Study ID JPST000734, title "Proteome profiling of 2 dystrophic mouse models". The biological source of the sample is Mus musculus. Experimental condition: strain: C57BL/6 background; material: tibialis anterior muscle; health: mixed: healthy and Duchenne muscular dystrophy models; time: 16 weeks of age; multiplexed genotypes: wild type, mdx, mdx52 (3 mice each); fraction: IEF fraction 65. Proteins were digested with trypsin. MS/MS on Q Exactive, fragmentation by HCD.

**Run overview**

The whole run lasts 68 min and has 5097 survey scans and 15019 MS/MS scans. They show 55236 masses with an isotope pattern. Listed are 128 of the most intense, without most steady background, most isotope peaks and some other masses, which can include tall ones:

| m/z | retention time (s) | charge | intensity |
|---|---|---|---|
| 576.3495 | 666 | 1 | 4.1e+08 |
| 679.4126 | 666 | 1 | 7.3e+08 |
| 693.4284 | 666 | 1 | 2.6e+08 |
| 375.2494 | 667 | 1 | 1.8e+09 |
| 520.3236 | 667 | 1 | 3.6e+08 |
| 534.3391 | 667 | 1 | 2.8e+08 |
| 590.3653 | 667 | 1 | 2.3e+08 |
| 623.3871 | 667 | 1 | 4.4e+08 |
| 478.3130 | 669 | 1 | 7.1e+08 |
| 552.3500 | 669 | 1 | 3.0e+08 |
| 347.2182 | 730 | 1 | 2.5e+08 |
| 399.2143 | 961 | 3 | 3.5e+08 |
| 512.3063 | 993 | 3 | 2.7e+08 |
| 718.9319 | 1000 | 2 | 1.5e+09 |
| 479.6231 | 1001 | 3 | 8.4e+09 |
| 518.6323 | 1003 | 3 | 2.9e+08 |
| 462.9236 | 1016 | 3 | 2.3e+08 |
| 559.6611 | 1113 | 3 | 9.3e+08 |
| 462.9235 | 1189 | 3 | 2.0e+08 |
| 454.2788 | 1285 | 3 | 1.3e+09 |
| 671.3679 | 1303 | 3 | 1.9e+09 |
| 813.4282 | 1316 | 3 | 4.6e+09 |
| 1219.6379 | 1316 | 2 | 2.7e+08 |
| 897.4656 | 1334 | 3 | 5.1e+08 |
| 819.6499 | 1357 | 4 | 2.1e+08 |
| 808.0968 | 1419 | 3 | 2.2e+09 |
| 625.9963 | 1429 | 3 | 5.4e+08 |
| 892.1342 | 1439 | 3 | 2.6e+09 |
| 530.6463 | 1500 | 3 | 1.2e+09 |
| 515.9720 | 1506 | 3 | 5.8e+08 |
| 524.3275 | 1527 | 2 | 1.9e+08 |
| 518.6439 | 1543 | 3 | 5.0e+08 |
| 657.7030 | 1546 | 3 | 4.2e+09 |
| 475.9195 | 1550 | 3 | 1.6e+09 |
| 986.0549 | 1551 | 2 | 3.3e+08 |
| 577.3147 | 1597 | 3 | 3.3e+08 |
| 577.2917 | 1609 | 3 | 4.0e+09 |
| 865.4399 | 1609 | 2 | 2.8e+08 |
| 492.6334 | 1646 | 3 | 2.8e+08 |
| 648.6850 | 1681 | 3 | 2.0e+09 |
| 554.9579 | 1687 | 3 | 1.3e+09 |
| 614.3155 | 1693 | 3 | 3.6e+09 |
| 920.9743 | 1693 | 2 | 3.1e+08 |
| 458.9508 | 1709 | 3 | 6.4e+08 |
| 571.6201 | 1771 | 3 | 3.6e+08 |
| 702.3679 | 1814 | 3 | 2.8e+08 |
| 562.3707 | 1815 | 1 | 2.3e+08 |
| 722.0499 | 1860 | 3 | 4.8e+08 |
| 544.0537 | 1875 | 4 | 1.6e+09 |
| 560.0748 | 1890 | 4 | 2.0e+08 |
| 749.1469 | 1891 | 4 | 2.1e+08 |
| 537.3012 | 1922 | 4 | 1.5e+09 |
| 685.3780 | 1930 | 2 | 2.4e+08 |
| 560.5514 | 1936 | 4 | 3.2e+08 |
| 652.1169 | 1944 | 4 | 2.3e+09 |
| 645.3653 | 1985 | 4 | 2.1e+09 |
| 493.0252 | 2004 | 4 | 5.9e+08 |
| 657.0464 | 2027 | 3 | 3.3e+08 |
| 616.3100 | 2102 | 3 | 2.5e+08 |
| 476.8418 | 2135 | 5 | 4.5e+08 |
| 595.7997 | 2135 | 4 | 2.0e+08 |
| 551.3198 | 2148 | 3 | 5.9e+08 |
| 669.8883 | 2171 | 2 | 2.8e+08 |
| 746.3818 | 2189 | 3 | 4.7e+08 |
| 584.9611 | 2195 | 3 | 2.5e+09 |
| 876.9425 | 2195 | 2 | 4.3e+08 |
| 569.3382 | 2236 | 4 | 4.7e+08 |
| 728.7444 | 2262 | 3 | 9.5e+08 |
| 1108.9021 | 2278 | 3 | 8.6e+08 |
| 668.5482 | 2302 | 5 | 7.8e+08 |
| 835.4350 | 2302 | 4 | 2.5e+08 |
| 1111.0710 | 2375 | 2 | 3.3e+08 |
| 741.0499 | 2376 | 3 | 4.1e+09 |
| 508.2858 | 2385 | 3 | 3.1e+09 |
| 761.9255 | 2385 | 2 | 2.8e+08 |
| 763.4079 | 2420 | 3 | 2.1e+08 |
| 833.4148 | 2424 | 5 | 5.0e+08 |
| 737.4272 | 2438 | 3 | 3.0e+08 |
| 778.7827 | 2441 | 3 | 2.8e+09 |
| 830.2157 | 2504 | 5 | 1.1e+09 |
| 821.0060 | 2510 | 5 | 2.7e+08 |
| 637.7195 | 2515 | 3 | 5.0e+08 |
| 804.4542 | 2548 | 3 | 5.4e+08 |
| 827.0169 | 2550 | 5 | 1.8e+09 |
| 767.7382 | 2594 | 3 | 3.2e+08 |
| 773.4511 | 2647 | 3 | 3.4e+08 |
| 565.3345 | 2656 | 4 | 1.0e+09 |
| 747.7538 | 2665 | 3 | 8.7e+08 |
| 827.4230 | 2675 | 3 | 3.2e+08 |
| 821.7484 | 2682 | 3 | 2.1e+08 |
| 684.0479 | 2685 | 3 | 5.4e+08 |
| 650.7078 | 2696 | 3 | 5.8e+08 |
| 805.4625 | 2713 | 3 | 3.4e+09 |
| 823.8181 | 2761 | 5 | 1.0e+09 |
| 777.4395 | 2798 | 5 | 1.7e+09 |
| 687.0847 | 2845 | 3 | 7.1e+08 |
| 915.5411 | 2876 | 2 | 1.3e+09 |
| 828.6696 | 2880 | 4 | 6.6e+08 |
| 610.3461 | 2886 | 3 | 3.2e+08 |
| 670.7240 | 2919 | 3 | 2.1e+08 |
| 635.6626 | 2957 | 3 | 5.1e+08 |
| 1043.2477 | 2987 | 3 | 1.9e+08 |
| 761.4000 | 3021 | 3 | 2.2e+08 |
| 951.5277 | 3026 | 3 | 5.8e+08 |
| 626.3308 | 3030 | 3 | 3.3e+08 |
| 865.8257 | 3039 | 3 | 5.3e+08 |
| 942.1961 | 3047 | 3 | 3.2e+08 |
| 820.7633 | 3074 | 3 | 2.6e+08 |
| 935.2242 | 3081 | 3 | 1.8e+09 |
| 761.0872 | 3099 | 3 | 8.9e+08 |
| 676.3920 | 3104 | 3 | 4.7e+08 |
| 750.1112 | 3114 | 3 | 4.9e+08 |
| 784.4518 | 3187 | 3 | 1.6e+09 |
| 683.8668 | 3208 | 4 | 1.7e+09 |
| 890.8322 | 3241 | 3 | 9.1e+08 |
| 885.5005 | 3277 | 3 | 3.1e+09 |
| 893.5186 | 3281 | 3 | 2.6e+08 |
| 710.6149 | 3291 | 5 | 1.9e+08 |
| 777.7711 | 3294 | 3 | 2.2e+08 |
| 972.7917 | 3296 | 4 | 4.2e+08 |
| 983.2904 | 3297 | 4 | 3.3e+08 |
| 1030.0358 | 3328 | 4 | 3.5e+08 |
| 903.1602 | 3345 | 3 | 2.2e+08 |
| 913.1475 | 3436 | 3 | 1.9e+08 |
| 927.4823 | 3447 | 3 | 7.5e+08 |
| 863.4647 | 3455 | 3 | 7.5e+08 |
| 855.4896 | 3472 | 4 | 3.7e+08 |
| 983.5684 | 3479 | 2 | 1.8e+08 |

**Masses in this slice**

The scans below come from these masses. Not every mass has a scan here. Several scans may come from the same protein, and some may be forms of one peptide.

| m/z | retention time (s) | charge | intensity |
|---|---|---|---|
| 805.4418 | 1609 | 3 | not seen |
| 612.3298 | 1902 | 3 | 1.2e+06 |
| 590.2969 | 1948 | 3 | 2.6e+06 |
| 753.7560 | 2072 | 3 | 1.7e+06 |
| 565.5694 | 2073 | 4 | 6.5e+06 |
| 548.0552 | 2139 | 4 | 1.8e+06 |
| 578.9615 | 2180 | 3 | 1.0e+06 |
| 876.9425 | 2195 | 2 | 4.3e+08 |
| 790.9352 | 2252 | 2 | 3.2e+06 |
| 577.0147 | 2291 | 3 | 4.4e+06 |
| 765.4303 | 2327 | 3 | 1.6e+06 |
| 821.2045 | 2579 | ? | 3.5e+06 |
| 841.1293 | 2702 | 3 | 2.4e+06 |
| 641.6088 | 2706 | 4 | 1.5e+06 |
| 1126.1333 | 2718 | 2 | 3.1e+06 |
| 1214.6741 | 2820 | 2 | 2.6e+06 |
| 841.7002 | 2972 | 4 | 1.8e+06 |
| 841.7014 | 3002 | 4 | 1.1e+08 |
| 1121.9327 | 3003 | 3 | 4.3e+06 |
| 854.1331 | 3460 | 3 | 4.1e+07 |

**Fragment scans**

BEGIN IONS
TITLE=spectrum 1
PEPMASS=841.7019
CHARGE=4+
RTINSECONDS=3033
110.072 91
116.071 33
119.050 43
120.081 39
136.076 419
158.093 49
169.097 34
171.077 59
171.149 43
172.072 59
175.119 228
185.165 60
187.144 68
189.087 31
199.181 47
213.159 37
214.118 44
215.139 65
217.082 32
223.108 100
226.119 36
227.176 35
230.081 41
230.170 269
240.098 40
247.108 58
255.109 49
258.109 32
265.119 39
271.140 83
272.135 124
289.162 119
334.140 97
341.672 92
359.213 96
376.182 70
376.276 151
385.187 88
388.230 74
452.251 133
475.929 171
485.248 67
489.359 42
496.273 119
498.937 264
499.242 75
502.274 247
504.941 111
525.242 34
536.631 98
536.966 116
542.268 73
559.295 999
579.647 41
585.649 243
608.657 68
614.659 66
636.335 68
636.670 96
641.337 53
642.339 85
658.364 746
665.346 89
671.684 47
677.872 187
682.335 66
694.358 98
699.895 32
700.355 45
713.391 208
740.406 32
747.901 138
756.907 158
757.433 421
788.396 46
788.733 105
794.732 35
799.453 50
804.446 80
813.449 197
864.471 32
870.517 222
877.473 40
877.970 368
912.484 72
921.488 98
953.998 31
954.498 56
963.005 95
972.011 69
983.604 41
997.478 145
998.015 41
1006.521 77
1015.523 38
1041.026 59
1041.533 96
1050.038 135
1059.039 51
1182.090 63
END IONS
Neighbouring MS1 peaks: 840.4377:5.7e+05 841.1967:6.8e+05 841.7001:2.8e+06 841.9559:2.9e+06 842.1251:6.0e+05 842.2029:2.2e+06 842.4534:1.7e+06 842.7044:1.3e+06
Top hit: [+229.1629]-EHGESLDK[+229.1629]ASIESTSSYTLLVVGNVNR - 0.99
Peak identities:
| m/z | ion |
|---|---|
| 110.072 | H immonium |
| 136.076 | Y immonium |
| 158.093 | y1-17 |
| 171.077 | int(ST-18) |
| 172.072 | int(GN) |
| 175.119 | y1 |
| 185.165 | int(LV-28) |
| 187.144 | int(TL-28) |
| 189.087 | int(ST) |
| 199.181 | int(LL-28) |
| 213.159 | int(LV) |
| 214.118 | int(NV) |
| 215.139 | int(TL) |
| 217.082 | int(ES) |
| 227.176 | int(LL) |
| 230.170 | intact tag |
| 247.108 | int(YT-18) |
| 265.119 | int(YT) |
| 271.140 | int(VGN) |
| 272.135 | y2-17 |
| 289.162 | y2 |
| 341.672 | b4^2 |
| 359.213 | b1 |
| 376.182 | b5-18^2 |
| 385.187 | b5^2 |
| 388.230 | y3 |
| 452.251 | b8^3 |
| 475.929 | b9^3 |
| 485.248 | y4-17 |
| 496.273 | b2 |
| 499.242 | b7^2 |
| 502.274 | y4 |
| 504.941 | b10^3 |
| 542.268 | y5-17 |
| 559.295 | y5 |
| 585.649 | b12^3 |
| 614.659 | b13^3 |
| 641.337 | y6-17 |
| 658.364 | y6 |
| 677.872 | b8^2 |
| 682.335 | b4 |
| 713.391 | b9^2 |
| 740.406 | y7-17 |
| 747.901 | b10-18^2 |
| 756.907 | b10^2 |
| 757.433 | y7 |
| 804.446 | b11-18^2 |
| 813.449 | b11^2 |
| 870.517 | y8 |
| 877.970 | b12^2 |
| 912.484 | b13-18^2 |
| 921.488 | b13^2 |
| 963.005 | b14-18^2 |
| 972.011 | b14^2 |
| 983.604 | y9 |
| 997.478 | b7 |
| 1006.521 | b15-18^2 |
| 1015.523 | b15^2 |
| 1050.038 | b16-18^2 |
| 1059.039 | b16^2 |
| 1182.090 | b18-18^2 |

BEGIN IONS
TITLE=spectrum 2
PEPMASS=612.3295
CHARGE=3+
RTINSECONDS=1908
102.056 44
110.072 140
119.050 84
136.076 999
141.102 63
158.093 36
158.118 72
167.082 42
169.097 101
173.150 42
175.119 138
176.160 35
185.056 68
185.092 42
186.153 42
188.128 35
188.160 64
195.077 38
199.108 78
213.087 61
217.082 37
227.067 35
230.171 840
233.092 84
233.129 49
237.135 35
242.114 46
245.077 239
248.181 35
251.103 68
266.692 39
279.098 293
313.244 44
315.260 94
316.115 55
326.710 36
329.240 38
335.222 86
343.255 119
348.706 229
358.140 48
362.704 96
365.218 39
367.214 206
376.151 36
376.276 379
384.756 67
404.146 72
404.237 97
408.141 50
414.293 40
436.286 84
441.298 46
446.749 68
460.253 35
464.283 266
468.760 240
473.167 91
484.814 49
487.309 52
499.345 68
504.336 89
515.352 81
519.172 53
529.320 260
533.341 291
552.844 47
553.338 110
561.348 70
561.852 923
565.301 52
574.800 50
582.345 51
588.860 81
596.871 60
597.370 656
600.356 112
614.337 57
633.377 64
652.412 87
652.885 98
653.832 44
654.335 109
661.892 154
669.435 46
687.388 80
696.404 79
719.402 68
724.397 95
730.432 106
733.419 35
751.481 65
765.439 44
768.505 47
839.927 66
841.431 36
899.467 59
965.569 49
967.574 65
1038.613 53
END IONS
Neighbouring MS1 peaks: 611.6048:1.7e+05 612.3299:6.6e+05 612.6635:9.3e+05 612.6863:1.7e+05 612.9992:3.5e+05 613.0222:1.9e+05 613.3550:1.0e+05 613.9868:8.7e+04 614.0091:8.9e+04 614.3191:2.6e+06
Top hit: [+229.1629]-IADASPDEGW[+31.9898]K[+229.1629]R - 0.90
Peak identities:
| m/z | ion |
|---|---|
| 102.056 | E immonium |
| 158.093 | y1-17 |
| 175.119 | y1 |
| 230.171 | intact tag |
| 266.692 | y2^2 |
| 315.260 | a1 |
| 343.255 | b1 |
| 367.214 | y3-17^2 |
| 404.237 | y4^2 |
| 414.293 | b2 |
| 468.760 | y5^2 |
| 515.352 | y2-17 |
| 529.320 | b3 |
| 574.800 | y7^2 |
| 582.345 | b4-18 |
| 600.356 | b4 |
| 653.832 | y9^2 |
| 687.388 | b5 |
| 733.419 | y3-17 |
| 899.467 | b7 |

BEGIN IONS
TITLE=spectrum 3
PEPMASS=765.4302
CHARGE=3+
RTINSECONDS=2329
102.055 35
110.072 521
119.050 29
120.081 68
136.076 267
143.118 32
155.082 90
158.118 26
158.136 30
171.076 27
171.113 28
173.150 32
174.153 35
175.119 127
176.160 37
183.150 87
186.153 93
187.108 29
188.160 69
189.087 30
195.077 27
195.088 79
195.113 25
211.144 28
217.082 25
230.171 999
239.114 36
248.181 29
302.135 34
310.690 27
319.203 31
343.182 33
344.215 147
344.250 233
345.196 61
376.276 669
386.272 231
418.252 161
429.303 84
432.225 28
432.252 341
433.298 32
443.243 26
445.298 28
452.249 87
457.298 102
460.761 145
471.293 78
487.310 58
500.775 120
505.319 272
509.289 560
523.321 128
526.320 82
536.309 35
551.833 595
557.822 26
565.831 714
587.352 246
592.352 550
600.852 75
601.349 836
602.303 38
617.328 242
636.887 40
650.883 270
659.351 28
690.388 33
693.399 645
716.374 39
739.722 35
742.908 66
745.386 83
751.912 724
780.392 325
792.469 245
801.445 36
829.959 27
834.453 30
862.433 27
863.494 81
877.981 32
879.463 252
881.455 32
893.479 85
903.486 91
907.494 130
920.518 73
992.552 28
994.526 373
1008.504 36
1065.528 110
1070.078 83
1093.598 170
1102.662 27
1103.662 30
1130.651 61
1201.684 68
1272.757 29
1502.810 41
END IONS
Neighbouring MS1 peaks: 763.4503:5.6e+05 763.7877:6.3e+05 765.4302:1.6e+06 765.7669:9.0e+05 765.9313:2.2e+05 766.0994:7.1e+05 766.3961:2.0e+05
Top hit: [+229.1629]-RPGPPEGPLAVSDVTSEK[+229.1629] - 0.99
Peak identities:
| m/z | ion |
|---|---|
| 102.055 | E immonium |
| 143.118 | int(AV-28) |
| 155.082 | int(PG) |
| 171.076 | int(TS-18) |
| 171.113 | int(AV) |
| 183.150 | int(PL-28) |
| 187.108 | int(VS) |
| 189.087 | int(TS) |
| 195.113 | int(PP) |
| 211.144 | int(PL) |
| 217.082 | int(SE) |
| 230.171 | intact tag |
| 302.135 | int(VSD) |
| 310.690 | b4-17^2 |
| 319.203 | b4^2 |
| 376.276 | y1 |
| 386.272 | b1 |
| 432.252 | b6^2 |
| 452.249 | b7-17^2 |
| 460.761 | b7^2 |
| 487.310 | y2-18 |
| 500.775 | b8-17^2 |
| 505.319 | y2 |
| 509.289 | b8^2 |
| 523.321 | b3-17 |
| 565.831 | b9^2 |
| 592.352 | y3 |
| 601.349 | b10^2 |
| 650.883 | b11^2 |
| 693.399 | y4 |
| 742.908 | b13-18^2 |
| 751.912 | b13^2 |
| 792.469 | y5 |
| 801.445 | b14^2 |
| 863.494 | b6 |
| 877.981 | y15^2 |
| 903.486 | b7-17 |
| 907.494 | y6 |
| 920.518 | b7 |
| 994.526 | y7 |
| 1093.598 | y8 |
| 1102.662 | a9 |
| 1103.662 | a9 M+1 |
| 1130.651 | b9 |
| 1201.684 | b10 |
| 1502.810 | b13 |

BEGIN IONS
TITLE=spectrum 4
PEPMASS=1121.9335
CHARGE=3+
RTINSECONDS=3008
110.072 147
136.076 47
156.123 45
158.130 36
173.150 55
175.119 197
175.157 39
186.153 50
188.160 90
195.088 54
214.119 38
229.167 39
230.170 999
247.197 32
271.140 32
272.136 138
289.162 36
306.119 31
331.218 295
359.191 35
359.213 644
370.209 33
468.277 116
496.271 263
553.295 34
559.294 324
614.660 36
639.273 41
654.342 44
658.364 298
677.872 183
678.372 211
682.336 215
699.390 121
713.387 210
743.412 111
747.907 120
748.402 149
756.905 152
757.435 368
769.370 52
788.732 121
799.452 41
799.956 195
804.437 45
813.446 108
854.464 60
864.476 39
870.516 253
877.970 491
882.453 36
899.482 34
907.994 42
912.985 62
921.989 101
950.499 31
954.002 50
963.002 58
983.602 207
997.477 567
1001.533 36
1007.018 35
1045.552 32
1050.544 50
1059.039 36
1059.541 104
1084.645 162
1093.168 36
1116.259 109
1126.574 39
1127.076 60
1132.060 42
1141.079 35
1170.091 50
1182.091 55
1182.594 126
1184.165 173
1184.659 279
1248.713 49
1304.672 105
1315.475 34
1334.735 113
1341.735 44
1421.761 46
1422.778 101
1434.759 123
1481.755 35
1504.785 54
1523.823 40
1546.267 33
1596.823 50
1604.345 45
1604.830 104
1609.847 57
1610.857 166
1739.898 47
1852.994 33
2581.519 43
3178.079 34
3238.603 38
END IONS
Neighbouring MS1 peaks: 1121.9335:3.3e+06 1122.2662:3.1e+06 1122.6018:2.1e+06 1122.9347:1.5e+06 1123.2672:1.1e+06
The same neutral mass as scan 1, at another charge and at about the same time. Recurring here: that scan's b16^2, y1, y2, y5, y6, y7, y8 and y9.
Top hit: [+229.1629]-EHGESLDK[+229.1629]ASIESTSSYTLLVVGNVNR - 0.99
Peak identities:
| m/z | ion |
|---|---|
| 110.072 | H immonium |
| 136.076 | Y immonium |
| 175.119 | y1 |
| 195.088 | int(HG) |
| 214.119 | int(NV) |
| 230.170 | intact tag |
| 271.140 | int(VGN) |
| 272.136 | y2-17 |
| 289.162 | y2 |
| 331.218 | a1 |
| 359.213 | b1 |
| 370.209 | int(VVGN) |
| 468.277 | a2 |
| 496.271 | b2 |
| 553.295 | b3 |
| 559.294 | y5 |
| 654.342 | a4 |
| 658.364 | y6 |
| 677.872 | b8^2 |
| 678.372 | b8^2 M+1 |
| 682.336 | b4 |
| 713.387 | b9^2 |
| 747.907 | b10-18^2 |
| 748.402 | b10-17^2 |
| 756.905 | b10^2 |
| 757.435 | y7 |
| 769.370 | b5 |
| 804.437 | b11-18^2 |
| 813.446 | b11^2 |
| 870.516 | y8 |
| 877.970 | b12^2 |
| 882.453 | b6 |
| 912.985 | b13-17^2 |
| 963.002 | b14-18^2 |
| 983.602 | y9 |
| 997.477 | b7 |
| 1007.018 | b15-17^2 |
| 1059.039 | b16^2 |
| 1084.645 | y10 |
| 1116.259 | p-17^3 |
| 1132.060 | b17-17^2 |
| 1182.091 | b18-18^2 |
| 1182.594 | b18-17^2 |
| 1184.165 | y20^2 |
| 1184.659 | y20^2 M+1 |
| 1334.735 | y12 |
| 1341.735 | y23^2 |
| 1421.761 | y13 |
| 1434.759 | y25^2 |
| 1609.847 | y15 |

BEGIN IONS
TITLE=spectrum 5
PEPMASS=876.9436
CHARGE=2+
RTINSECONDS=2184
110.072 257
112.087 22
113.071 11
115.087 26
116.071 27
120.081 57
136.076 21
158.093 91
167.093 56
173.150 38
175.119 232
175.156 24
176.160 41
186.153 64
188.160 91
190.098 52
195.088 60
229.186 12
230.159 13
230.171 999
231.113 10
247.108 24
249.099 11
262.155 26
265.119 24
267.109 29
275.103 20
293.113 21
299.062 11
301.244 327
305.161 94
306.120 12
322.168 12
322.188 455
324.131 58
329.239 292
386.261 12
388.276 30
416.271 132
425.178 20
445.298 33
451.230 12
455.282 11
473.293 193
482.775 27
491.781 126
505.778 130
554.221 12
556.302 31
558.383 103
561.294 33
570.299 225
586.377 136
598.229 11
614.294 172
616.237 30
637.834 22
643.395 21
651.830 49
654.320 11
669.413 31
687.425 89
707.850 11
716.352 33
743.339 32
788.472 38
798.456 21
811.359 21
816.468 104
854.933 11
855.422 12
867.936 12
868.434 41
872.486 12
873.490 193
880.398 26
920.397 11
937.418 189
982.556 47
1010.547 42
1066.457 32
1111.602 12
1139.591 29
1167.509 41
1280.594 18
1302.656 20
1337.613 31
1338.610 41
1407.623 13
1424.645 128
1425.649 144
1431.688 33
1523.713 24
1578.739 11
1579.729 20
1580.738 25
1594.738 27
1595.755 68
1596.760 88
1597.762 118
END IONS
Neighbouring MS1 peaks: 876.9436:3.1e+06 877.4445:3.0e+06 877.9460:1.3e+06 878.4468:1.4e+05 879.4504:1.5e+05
Top hit: [+229.1629]-VSGLTEGHEYEFR - 0.99
Peak identities:
| m/z | ion |
|---|---|
| 110.072 | H immonium |
| 112.087 | R-17 immonium |
| 120.081 | F immonium |
| 136.076 | Y immonium |
| 158.093 | y1-17 |
| 167.093 | int(GH-28) |
| 175.119 | y1 |
| 195.088 | int(GH) |
| 230.171 | intact tag |
| 249.099 | int(HE-18) |
| 265.119 | int(EY-28) |
| 267.109 | int(HE) |
| 275.103 | int(EY-18) |
| 293.113 | int(EY) |
| 301.244 | a1 |
| 305.161 | y2-17 |
| 306.120 | int(EGH-18) |
| 322.188 | y2 |
| 324.131 | int(EGH) |
| 329.239 | b1 |
| 388.276 | a2 |
| 416.271 | b2 |
| 425.178 | int(TEGH) |
| 445.298 | a3 |
| 451.230 | y3 |
| 455.282 | b3-18 |
| 473.293 | b3 |
| 505.778 | b8^2 |
| 558.383 | a4 |
| 561.294 | b9-18^2 |
| 570.299 | b9^2 |
| 586.377 | b4 |
| 614.294 | y4 |
| 651.830 | b10^2 |
| 669.413 | b5-18 |
| 687.425 | b5 |
| 716.352 | b11^2 |
| 743.339 | y5 |
| 788.472 | a6 |
| 798.456 | b6-18 |
| 816.468 | b6 |
| 867.936 | p-18^2 |
| 868.434 | p-17^2 |
| 873.490 | b7 |
| 880.398 | y6 |
| 920.397 | y7-17 |
| 937.418 | y7 |
| 982.556 | a8 |
| 1010.547 | b8 |
| 1066.457 | y8 |
| 1111.602 | a9 |
| 1139.591 | b9 |
| 1167.509 | y9 |
| 1280.594 | y10 |
| 1302.656 | b10 |
| 1337.613 | y11 |
| 1338.610 | y11 M+1 |
| 1407.623 | y12-17 |
| 1424.645 | y12 |
| 1425.649 | y12 M+1 |
| 1431.688 | b11 |

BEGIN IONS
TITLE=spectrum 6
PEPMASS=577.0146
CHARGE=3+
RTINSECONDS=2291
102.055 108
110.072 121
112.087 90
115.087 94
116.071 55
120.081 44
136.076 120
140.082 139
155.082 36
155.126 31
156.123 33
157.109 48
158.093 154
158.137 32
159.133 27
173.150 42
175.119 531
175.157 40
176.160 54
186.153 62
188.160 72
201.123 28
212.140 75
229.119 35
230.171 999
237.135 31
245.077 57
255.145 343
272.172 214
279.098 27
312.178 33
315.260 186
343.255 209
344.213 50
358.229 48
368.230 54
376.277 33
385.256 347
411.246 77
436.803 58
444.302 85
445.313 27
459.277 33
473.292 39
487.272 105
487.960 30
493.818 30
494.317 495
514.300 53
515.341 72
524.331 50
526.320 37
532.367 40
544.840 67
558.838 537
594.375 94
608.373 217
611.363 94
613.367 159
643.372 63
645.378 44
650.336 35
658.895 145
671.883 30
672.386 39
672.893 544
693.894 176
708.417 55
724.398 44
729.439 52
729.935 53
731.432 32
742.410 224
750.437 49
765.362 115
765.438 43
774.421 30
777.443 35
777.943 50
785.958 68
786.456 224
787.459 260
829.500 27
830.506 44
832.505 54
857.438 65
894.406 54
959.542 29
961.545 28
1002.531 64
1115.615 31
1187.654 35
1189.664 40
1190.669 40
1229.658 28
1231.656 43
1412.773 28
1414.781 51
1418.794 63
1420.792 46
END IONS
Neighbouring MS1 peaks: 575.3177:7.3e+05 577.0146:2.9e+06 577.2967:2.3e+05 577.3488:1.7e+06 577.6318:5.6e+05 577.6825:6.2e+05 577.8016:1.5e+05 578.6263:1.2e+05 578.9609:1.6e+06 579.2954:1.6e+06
Top hit: [+229.1629]-ITAK[+229.1629]DEVELPR - 0.99
Peak identities:
| m/z | ion |
|---|---|
| 102.055 | E immonium |
| 112.087 | R-17 immonium |
| 157.109 | y1-18 |
| 158.093 | y1-17 |
| 175.119 | y1 |
| 201.123 | int(EV-28) |
| 229.119 | int(EV) |
| 230.171 | intact tag |
| 245.077 | int(DE) |
| 255.145 | y2-17 |
| 272.172 | y2 |
| 315.260 | a1 |
| 343.255 | b1 |
| 368.230 | y3-17 |
| 385.256 | y3 |
| 436.803 | b4^2 |
| 444.302 | b2 |
| 473.292 | int(K[+229.1629]D) |
| 494.317 | b5^2 |
| 514.300 | y4 |
| 515.341 | b3 |
| 558.838 | b6^2 |
| 608.373 | b7^2 |
| 613.367 | y5 |
| 643.372 | y9^2 |
| 645.378 | int(TAK[+229.1629]D) |
| 672.893 | b8^2 |
| 693.894 | y10^2 |
| 724.398 | y6-18 |
| 729.439 | b9^2 |
| 729.935 | b9^2 M+1 |
| 742.410 | y6 |
| 857.438 | y7 |

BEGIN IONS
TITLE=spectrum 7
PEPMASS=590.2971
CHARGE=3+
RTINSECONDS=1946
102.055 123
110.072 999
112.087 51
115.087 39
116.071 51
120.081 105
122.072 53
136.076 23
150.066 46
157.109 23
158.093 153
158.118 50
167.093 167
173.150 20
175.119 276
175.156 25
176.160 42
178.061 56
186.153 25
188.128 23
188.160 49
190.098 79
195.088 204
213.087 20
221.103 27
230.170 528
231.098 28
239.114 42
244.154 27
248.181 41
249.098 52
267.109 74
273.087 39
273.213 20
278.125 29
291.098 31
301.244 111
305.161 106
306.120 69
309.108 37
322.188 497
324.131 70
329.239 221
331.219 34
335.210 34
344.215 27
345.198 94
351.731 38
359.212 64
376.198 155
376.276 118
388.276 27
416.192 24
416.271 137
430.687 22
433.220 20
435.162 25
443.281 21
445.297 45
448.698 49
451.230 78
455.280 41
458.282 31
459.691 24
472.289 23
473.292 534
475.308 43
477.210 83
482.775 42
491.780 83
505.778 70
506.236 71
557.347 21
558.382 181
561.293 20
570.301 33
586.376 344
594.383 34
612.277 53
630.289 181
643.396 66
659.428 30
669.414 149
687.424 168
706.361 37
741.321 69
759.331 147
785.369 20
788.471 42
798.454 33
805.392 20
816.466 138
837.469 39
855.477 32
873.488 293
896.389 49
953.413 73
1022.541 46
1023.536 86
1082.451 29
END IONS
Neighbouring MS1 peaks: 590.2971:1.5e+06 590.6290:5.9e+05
Top hit: no peptide assigned

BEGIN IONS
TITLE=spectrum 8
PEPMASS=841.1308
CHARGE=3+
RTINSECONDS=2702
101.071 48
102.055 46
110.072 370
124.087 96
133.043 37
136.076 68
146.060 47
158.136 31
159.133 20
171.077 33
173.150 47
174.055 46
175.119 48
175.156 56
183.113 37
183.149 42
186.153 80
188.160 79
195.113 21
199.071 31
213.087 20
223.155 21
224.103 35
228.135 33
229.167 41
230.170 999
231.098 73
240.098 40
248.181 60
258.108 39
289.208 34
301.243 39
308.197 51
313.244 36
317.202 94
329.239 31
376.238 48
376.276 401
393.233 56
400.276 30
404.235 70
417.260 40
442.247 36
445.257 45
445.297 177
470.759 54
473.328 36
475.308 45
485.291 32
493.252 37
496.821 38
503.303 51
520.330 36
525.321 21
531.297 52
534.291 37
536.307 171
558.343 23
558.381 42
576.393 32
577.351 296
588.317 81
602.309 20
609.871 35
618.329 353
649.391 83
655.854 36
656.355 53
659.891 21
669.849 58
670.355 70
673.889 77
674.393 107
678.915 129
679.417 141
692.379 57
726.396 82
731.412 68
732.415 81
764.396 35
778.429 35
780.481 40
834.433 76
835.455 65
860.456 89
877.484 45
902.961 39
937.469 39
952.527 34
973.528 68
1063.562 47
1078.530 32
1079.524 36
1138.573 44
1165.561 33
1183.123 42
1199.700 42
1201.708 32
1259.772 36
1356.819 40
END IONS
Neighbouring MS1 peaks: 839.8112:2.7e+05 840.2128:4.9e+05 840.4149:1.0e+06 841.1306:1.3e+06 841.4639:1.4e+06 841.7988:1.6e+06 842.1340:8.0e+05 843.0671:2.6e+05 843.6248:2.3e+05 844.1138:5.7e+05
Top hit: [+229.1629]-SSVDLEW[+31.9898]SPPLK[+229.1629]DGGSK[+229.1629] - 0.90
Peak identities:
| m/z | ion |
|---|---|
| 102.055 | E immonium |
| 223.155 | y2-18^2 |
| 230.170 | intact tag |
| 289.208 | a1 |
| 308.197 | int(PPL) |
| 317.202 | b1 |
| 376.238 | a2 |
| 376.276 | y1 |
| 404.235 | b2 |
| 445.297 | y2-18 |
| 475.308 | a3 |
| 485.291 | b3-18 |
| 503.303 | b3 |
| 520.330 | y3 |
| 525.321 | y6^2 |
| 577.351 | y4 |
| 618.329 | b4 |
| 678.915 | y9^2 |
| 679.417 | y9^2 M+1 |
| 692.379 | y5 |
| 731.412 | b5 |
| 780.481 | int(PPLK[+229.1629]D) |
| 835.455 | p-17^3 |
| 860.456 | b6 |
| 952.527 | y13^2 |
| 1078.530 | b7 |
| 1079.524 | b7 M+1 |
| 1165.561 | b8 |
| 1259.772 | y8 |
| 1356.819 | y9 |

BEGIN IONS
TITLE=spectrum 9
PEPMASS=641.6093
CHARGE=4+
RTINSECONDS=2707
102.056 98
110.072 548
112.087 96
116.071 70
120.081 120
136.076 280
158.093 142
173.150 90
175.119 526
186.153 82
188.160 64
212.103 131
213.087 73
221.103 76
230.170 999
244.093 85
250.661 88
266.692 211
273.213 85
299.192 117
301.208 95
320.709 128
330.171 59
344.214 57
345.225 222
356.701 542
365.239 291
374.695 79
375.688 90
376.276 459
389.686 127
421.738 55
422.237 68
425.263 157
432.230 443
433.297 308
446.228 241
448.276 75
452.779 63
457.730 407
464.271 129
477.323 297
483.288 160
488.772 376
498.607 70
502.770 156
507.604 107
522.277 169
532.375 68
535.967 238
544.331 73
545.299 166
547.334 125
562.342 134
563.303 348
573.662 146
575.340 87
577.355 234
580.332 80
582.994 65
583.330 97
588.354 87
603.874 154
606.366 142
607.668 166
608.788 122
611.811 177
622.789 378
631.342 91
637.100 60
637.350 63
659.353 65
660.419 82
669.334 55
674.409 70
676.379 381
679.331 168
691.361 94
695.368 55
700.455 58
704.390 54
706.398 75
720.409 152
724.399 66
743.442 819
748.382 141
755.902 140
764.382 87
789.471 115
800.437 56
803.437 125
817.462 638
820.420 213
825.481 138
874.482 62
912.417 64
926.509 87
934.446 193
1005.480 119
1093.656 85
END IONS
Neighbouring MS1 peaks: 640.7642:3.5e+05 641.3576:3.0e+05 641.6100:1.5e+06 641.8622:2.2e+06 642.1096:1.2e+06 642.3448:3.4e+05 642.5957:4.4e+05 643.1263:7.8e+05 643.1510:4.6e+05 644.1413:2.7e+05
Top hit: [+229.1629]-NRPDSDGGSEIIGYIVEK[+229.1629]R - 0.90
Peak identities:
| m/z | ion |
|---|---|
| 102.056 | E immonium |
| 112.087 | R-17 immonium |
| 136.076 | Y immonium |
| 158.093 | y1-17 |
| 175.119 | y1 |
| 230.170 | intact tag |
| 250.661 | b2^2 |
| 266.692 | y2^2 |
| 344.214 | b1 |
| 356.701 | b4^2 |
| 457.730 | b6^2 |
| 483.288 | b2-17 |
| 532.375 | y2 |
| 547.334 | y7^2 |
| 603.874 | y8^2 |
| 622.789 | b10^2 |
| 637.100 | p-18^4 |
| 637.350 | p-17^4 |
| 660.419 | y9^2 |
| 679.331 | b11^2 |
| 695.368 | b4-17 |
| 764.382 | b13^2 |
| 825.481 | y13^2 |
| 874.482 | y14-17^2 |
| 926.509 | y15^2 |
| 1093.656 | y7 |

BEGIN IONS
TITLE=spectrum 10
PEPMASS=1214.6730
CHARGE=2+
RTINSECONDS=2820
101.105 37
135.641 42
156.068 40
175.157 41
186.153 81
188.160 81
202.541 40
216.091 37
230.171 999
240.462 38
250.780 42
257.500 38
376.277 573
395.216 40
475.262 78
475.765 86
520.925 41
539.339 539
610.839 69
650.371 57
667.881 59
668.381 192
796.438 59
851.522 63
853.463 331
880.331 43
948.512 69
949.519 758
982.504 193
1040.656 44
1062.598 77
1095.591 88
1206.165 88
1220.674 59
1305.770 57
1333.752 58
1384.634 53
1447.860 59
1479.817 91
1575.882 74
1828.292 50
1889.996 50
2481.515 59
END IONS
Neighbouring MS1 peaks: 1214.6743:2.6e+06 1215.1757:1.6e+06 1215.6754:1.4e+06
Top hit: [+229.1629]-SK[+229.1629]C[+57.0215]DITGLIEGQEYK[+229.1629] - 0.99
Peak identities:
| m/z | ion |
|---|---|
| 230.171 | intact tag |
| 376.277 | y1 |
| 539.339 | y2 |
| 610.839 | b7^2 |
| 650.371 | y3-18 |
| 668.381 | y3 |
| 796.438 | y4 |
| 853.463 | y5 |
| 949.519 | b4 |
| 982.504 | y6 |
| 1062.598 | b5 |
| 1095.591 | y7 |
| 1206.165 | p-17^2 |
| 1220.674 | b7 |
| 1333.752 | b8 |
| 1479.817 | y11 |
| 1575.882 | b10 |
| 1889.996 | b13 |

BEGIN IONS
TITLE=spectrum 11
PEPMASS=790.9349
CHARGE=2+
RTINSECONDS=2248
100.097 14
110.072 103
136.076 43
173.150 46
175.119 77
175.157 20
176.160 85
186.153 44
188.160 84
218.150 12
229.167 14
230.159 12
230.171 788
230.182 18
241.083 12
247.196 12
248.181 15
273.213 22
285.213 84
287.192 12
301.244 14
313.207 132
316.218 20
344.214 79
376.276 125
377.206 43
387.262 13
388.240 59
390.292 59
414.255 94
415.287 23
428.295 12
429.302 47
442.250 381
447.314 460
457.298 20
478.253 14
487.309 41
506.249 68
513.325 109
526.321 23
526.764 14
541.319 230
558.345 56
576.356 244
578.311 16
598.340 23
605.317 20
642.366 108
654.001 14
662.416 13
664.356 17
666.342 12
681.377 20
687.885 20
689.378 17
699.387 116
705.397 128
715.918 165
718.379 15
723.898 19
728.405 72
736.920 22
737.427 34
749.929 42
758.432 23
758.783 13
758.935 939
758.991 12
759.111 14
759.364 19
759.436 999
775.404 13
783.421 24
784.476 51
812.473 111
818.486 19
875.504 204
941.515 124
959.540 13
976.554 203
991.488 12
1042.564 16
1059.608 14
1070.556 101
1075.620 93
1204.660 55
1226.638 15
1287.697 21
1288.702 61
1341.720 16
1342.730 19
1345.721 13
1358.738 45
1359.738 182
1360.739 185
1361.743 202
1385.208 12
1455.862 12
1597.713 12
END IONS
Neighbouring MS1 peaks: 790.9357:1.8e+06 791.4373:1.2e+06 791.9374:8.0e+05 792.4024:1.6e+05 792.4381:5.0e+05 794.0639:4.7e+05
Top hit: unassigned

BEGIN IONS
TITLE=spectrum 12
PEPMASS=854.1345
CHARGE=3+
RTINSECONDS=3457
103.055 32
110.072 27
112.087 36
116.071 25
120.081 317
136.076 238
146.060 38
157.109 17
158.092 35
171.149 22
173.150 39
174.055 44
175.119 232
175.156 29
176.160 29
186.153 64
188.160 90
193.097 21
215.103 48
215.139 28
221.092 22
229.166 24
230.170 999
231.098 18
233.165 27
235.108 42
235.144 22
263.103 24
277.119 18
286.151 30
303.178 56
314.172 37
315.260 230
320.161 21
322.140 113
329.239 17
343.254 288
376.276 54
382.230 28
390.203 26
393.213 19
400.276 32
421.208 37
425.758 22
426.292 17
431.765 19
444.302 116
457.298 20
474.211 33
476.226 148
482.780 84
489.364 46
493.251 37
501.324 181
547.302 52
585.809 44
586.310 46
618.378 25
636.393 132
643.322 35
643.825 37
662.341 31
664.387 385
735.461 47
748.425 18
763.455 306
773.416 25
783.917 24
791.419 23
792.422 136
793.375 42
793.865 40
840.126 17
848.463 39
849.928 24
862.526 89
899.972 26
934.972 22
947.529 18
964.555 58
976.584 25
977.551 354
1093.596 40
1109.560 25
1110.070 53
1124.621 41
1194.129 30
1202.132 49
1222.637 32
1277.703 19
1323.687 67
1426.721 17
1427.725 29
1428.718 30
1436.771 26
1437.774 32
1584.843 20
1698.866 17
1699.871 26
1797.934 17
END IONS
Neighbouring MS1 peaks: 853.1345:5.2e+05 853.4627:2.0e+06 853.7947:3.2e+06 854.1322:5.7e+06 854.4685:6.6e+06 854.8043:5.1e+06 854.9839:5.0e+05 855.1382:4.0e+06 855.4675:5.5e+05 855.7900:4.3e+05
Top hit: [+229.1629]-ITGYVVDFLTEENK[+229.1629]W[+3.9949]QR - 0.90
Peak identities:
| m/z | ion |
|---|---|
| 112.087 | R-17 immonium |
| 120.081 | F immonium |
| 136.076 | Y immonium |
| 157.109 | y1-18 |
| 158.092 | y1-17 |
| 175.119 | y1 |
| 193.097 | int(GY-28) |
| 215.103 | int(VD) |
| 215.139 | int(LT) |
| 221.092 | int(GY) |
| 230.170 | intact tag |
| 231.098 | int(TE) |
| 235.108 | int(DF-28) |
| 263.103 | int(DF) |
| 286.151 | y2-17 |
| 303.178 | y2 |
| 314.172 | int(VVD) |
| 315.260 | a1 |
| 320.161 | int(GYV) |
| 322.140 | int(TGY) |
| 343.254 | b1 |
| 421.208 | int(TGYV) |
| 425.758 | y4^2 |
| 426.292 | b2-18 |
| 444.302 | b2 |
| 476.226 | y3-17 |
| 482.780 | y5^2 |
| 493.251 | y3 |
| 501.324 | b3 |
| 547.302 | y6^2 |
| 636.393 | a4 |
| 662.341 | y8^2 |
| 664.387 | b4 |
| 735.461 | a5 |
| 763.455 | b5 |
| 783.917 | y10-17^2 |
| 792.422 | y10^2 |
| 848.463 | p-17^3 |
| 862.526 | b6 |
| 947.529 | y5-17 |
| 964.555 | y5 |
| 977.551 | b7 |
| 1093.596 | y6 |
| 1124.621 | b8 |
| 1222.637 | y7 |
| 1323.687 | y8 |
| 1436.771 | y9 |
| 1437.774 | y9 M+1 |
| 1698.866 | y11 |
| 1699.871 | y11 M+1 |
| 1797.934 | y12 |

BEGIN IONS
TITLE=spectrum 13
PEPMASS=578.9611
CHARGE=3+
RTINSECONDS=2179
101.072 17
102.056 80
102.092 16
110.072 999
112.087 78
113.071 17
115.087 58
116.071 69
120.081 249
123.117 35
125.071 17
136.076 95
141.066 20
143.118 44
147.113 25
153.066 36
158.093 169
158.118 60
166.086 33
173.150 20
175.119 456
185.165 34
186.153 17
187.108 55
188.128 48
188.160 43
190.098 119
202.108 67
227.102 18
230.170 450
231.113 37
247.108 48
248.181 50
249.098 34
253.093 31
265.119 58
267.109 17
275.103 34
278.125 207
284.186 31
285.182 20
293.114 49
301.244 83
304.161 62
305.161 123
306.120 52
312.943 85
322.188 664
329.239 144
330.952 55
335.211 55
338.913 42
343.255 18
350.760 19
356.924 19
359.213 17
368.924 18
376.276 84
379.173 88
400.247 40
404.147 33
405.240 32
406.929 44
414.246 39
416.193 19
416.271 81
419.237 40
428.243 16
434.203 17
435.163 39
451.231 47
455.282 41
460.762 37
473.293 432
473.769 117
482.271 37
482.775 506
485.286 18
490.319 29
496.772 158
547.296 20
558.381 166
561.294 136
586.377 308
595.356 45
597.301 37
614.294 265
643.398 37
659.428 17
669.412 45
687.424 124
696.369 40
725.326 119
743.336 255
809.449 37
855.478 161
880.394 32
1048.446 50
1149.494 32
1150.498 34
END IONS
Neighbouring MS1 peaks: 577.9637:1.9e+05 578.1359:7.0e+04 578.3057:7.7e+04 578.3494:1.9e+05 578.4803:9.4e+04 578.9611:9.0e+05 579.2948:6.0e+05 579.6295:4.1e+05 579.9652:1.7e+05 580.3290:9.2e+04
Relative to scan 5, this peptide measures about 18.01 Da lighter. Recurring here: that scan's b4, b5, y1, y2, y3, y4, y5 and y6. Moved by the same mass, divided by the ion's charge: scan 5's b7 to 855.478, b8^2 to 496.772, b9^2 to 561.294, y8 to 1048.446, y9 to 1149.494.
Top hit: [+229.1629]-VSGLTE[-18.0106]GHEYEFR - 0.80; alternatively [+229.1629]-VSGLT[-18.0106]EGHEYEFR - 0.10
Peak identities for the first candidate:
| m/z | ion |
|---|---|
| 102.056 | E immonium |
| 110.072 | H immonium |
| 112.087 | R-17 immonium |
| 120.081 | F immonium |
| 136.076 | Y immonium |
| 158.093 | y1-17 |
| 175.119 | y1 |
| 230.170 | intact tag |
| 249.098 | int(HE-18) |
| 265.119 | int(EY-28) |
| 267.109 | int(HE) |
| 275.103 | int(EY-18) |
| 293.114 | int(EY) |
| 301.244 | a1 |
| 305.161 | y2-17 |
| 306.120 | int(E[-18.0106]GH) |
| 322.188 | y2 |
| 329.239 | b1 |
| 416.271 | b2 |
| 434.203 | y3-17 |
| 435.163 | int(E[-18.0106]GHE) |
| 451.231 | y3 |
| 455.282 | b3-18 |
| 473.293 | b3 |
| 496.772 | b8^2 |
| 558.381 | a4 |
| 561.294 | b9^2 |
| 586.377 | b4 |
| 614.294 | y4 |
| 659.428 | a5 |
| 669.412 | b5-18 |
| 687.424 | b5 |
| 725.326 | y5-18 |
| 743.336 | y5 |
| 855.478 | b7 |
| 880.394 | y6 |
| 1048.446 | y8 |
| 1149.494 | y9 |
| 1150.498 | y9 M+1 |

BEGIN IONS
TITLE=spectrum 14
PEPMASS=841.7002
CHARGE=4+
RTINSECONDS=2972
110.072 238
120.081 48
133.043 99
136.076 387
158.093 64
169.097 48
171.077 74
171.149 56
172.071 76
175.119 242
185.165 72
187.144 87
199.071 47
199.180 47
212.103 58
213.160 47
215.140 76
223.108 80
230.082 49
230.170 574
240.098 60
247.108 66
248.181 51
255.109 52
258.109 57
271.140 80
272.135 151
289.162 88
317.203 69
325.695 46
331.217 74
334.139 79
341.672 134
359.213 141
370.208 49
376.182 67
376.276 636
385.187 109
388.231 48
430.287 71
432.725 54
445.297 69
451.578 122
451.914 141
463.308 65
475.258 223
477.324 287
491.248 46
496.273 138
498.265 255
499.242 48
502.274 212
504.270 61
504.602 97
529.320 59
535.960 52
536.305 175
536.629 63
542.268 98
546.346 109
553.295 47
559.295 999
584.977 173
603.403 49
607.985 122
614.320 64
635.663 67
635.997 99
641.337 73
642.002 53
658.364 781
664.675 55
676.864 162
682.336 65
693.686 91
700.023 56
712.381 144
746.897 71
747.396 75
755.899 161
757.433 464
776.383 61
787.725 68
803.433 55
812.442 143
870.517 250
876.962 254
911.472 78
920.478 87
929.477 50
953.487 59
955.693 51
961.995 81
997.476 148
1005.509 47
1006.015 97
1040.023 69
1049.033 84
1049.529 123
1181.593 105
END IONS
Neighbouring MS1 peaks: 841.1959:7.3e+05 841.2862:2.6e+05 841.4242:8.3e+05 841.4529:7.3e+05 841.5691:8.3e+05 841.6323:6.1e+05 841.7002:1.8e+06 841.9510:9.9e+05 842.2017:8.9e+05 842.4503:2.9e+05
The same precursor as scan 1. Shared peaks include scan 1's y1, y2, y3, y4, y5, y6, y7 and y8.
Top hit: [+229.1629]-EHGESLDK[+229.1629]ASIESTSSYTLLVVGNVNR - 0.99
Peak identities:
| m/z | ion |
|---|---|
| 110.072 | H immonium |
| 136.076 | Y immonium |
| 158.093 | y1-17 |
| 172.071 | int(GN) |
| 175.119 | y1 |
| 185.165 | int(LV-28) |
| 187.144 | int(TL-28) |
| 213.160 | int(LV) |
| 215.140 | int(TL) |
| 230.170 | intact tag |
| 271.140 | int(VGN) |
| 272.135 | y2-17 |
| 289.162 | y2 |
| 331.217 | a1 |
| 341.672 | b4^2 |
| 359.213 | b1 |
| 370.208 | int(VVGN) |
| 376.182 | b5-18^2 |
| 385.187 | b5^2 |
| 388.231 | y3 |
| 432.725 | b6-18^2 |
| 496.273 | b2 |
| 499.242 | b7^2 |
| 502.274 | y4 |
| 542.268 | y5-17 |
| 553.295 | b3 |
| 559.295 | y5 |
| 641.337 | y6-17 |
| 658.364 | y6 |
| 682.336 | b4 |
| 757.433 | y7 |
| 870.517 | y8 |
| 997.476 | b7 |

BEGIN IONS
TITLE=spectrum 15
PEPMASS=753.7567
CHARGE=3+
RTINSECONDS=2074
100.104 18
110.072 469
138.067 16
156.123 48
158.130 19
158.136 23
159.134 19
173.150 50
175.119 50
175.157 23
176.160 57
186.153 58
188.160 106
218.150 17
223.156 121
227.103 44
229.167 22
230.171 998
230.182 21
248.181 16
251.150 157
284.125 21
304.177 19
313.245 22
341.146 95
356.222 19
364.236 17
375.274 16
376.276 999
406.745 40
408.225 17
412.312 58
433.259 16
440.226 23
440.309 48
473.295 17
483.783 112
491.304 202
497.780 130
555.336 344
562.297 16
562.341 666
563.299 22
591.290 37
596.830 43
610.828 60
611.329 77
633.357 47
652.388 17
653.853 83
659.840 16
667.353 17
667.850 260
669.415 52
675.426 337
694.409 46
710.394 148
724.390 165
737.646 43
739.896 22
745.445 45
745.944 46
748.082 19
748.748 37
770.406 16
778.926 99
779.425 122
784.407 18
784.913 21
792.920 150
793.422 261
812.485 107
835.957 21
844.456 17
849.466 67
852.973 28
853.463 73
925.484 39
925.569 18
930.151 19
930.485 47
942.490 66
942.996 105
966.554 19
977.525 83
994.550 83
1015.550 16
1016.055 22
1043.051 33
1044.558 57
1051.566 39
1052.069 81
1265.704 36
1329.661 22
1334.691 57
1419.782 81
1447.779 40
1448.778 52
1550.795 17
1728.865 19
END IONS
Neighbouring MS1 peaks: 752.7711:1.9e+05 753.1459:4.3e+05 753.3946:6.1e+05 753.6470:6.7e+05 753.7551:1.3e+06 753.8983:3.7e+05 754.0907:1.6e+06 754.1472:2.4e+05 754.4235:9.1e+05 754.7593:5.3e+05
Top hit: [+229.1629]-PIDRPGEPENLHIADK[+229.1629] - 0.99
Peak identities:
| m/z | ion |
|---|---|
| 110.072 | H immonium |
| 223.156 | int(LH-28) |
| 227.103 | int(EP) |
| 230.171 | intact tag |
| 251.150 | int(LH) |
| 284.125 | int(PGE) |
| 341.146 | int(PEN) |
| 356.222 | b4^2 |
| 364.236 | int(LHI) |
| 376.276 | y1 |
| 406.745 | y5^2 |
| 412.312 | a2 |
| 433.259 | b6^2 |
| 440.226 | int(RPGE) |
| 440.309 | b2 |
| 473.295 | y2-18 |
| 491.304 | y2 |
| 497.780 | b7^2 |
| 555.336 | b3 |
| 562.341 | y3 |
| 591.290 | int(PENLH) |
| 610.828 | b9^2 |
| 611.329 | b9^2 M+1 |
| 633.357 | y9^2 |
| 667.850 | b10^2 |
| 675.426 | y4 |
| 694.409 | b4-17 |
| 724.390 | b11^2 |
| 748.082 | p-17^3 |
| 784.407 | b12-17^2 |
| 784.913 | b12-17^2 M+1 |
| 792.920 | b12^2 |
| 793.422 | b12^2 M+1 |
| 812.485 | y5 |
| 844.456 | y13-17^2 |
| 849.466 | b13^2 |
| 852.973 | y13^2 |
| 925.569 | y6 |
| 942.490 | b15^2 |
| 942.996 | b15^2 M+1 |
| 966.554 | a7 |
| 977.525 | b7-17 |
| 994.550 | b7 |
| 1265.704 | y9 |
| 1334.691 | b10 |
| 1419.782 | a11 |
| 1447.779 | b11 |
| 1448.778 | b11 M+1 |

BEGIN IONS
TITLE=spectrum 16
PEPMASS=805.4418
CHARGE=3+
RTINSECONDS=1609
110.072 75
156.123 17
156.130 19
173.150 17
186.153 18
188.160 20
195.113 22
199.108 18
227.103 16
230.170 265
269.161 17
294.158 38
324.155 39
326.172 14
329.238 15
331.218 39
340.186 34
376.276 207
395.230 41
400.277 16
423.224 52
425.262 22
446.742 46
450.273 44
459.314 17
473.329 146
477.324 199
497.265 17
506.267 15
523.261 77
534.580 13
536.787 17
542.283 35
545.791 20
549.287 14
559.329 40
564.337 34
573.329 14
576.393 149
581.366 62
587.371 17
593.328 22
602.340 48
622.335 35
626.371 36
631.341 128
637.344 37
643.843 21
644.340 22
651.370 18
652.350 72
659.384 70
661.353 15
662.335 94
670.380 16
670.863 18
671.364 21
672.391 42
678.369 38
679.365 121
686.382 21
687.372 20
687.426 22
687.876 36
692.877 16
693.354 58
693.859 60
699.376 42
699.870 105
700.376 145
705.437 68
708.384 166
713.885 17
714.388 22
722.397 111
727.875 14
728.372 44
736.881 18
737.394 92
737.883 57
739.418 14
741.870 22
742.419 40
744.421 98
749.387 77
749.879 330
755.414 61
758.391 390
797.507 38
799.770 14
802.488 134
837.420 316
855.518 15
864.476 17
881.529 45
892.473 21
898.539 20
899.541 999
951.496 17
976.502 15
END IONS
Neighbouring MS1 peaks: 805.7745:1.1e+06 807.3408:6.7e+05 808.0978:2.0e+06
Top hit: [+229.1629]-TK[+100.0160]YDRPGRPDPPEVTK[+229.1629] - 0.90
Peak identities:
| m/z | ion |
|---|---|
| 195.113 | int(PP) |
| 199.108 | int(PE-28) |
| 227.103 | int(PE) |
| 230.170 | intact tag |
| 324.155 | int(PPE) |
| 326.172 | int(PEV) |
| 331.218 | b1 |
| 376.276 | y1 |
| 423.224 | int(PPEV) |
| 450.273 | y6^2 |
| 459.314 | y2-18 |
| 477.324 | y2 |
| 497.265 | b5^2 |
| 523.261 | int(PGRPD) |
| 536.787 | b6-18^2 |
| 545.791 | b6^2 |
| 559.329 | b2 |
| 576.393 | y3 |
| 643.843 | b8-17^2 |
| 644.340 | b8-17^2 M+1 |
| 652.350 | b8^2 |
| 687.426 | y4-18 |
| 705.437 | y4 |
| 722.397 | b3 |
| 749.387 | b10-18^2 |
| 749.879 | b10-17^2 |
| 758.391 | b10^2 |
| 799.770 | p-17^3 |
| 802.488 | y5 |
| 837.420 | b4 |
| 881.529 | y6-18 |
| 899.541 | y6 |
| 976.502 | b5-17 |

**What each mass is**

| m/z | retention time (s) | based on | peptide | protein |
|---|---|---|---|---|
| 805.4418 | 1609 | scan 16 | [+229.1629]-TK[+100.0160]YDRPGRPDPPEVTK[+229.1629] | Ttn |
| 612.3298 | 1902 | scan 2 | [+229.1629]-IADASPDEGW[+31.9898]K[+229.1629]R | Ttn |
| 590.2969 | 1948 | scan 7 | unassigned | - |
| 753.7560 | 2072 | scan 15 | [+229.1629]-PIDRPGEPENLHIADK[+229.1629] | Ttn |
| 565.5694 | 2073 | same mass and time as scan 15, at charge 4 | [+229.1629]-PIDRPGEPENLHIADK[+229.1629] | Ttn |
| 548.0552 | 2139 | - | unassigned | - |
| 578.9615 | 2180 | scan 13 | [+229.1629]-VSGLTE[-18.0106]GHEYEFR (site uncertain) | Ttn |
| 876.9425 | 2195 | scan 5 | [+229.1629]-VSGLTEGHEYEFR | Ttn |
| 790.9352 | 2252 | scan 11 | unassigned | - |
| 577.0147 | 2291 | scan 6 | [+229.1629]-ITAK[+229.1629]DEVELPR | Ttn |
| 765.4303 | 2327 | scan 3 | [+229.1629]-RPGPPEGPLAVSDVTSEK[+229.1629] | Ttn |
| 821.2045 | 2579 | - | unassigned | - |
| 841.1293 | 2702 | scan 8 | [+229.1629]-SSVDLEW[+31.9898]SPPLK[+229.1629]DGGSK[+229.1629] | Ttn |
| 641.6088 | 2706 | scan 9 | [+229.1629]-NRPDSDGGSEIIGYIVEK[+229.1629]R | Ttn |
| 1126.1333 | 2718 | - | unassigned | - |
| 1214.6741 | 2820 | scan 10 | [+229.1629]-SK[+229.1629]C[+57.0215]DITGLIEGQEYK[+229.1629] | Ttn |
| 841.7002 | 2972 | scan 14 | [+229.1629]-EHGESLDK[+229.1629]ASIESTSSYTLLVVGNVNR | Ttn |
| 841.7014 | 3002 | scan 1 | [+229.1629]-EHGESLDK[+229.1629]ASIESTSSYTLLVVGNVNR | Ttn |
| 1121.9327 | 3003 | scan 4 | [+229.1629]-EHGESLDK[+229.1629]ASIESTSSYTLLVVGNVNR | Ttn |
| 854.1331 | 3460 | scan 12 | [+229.1629]-ITGYVVDFLTEENK[+229.1629]W[+3.9949]QR | Ttn |

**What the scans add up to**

- Scans 1, 2, 3, 4, 5, 6, 8, 9, 10, 12, 13, 14, 15 and 16: 11 peptides of Titin (Ttn, A2ASS6). These scans cover residues 17041-17055, 18224-18240, 19886-19901, 20180-20195, 20328-20339, 21704-21720, 23343-23360, 23505-23517, 23686-23712, 25403-25413 and 25629-25647 of its 35213 residues.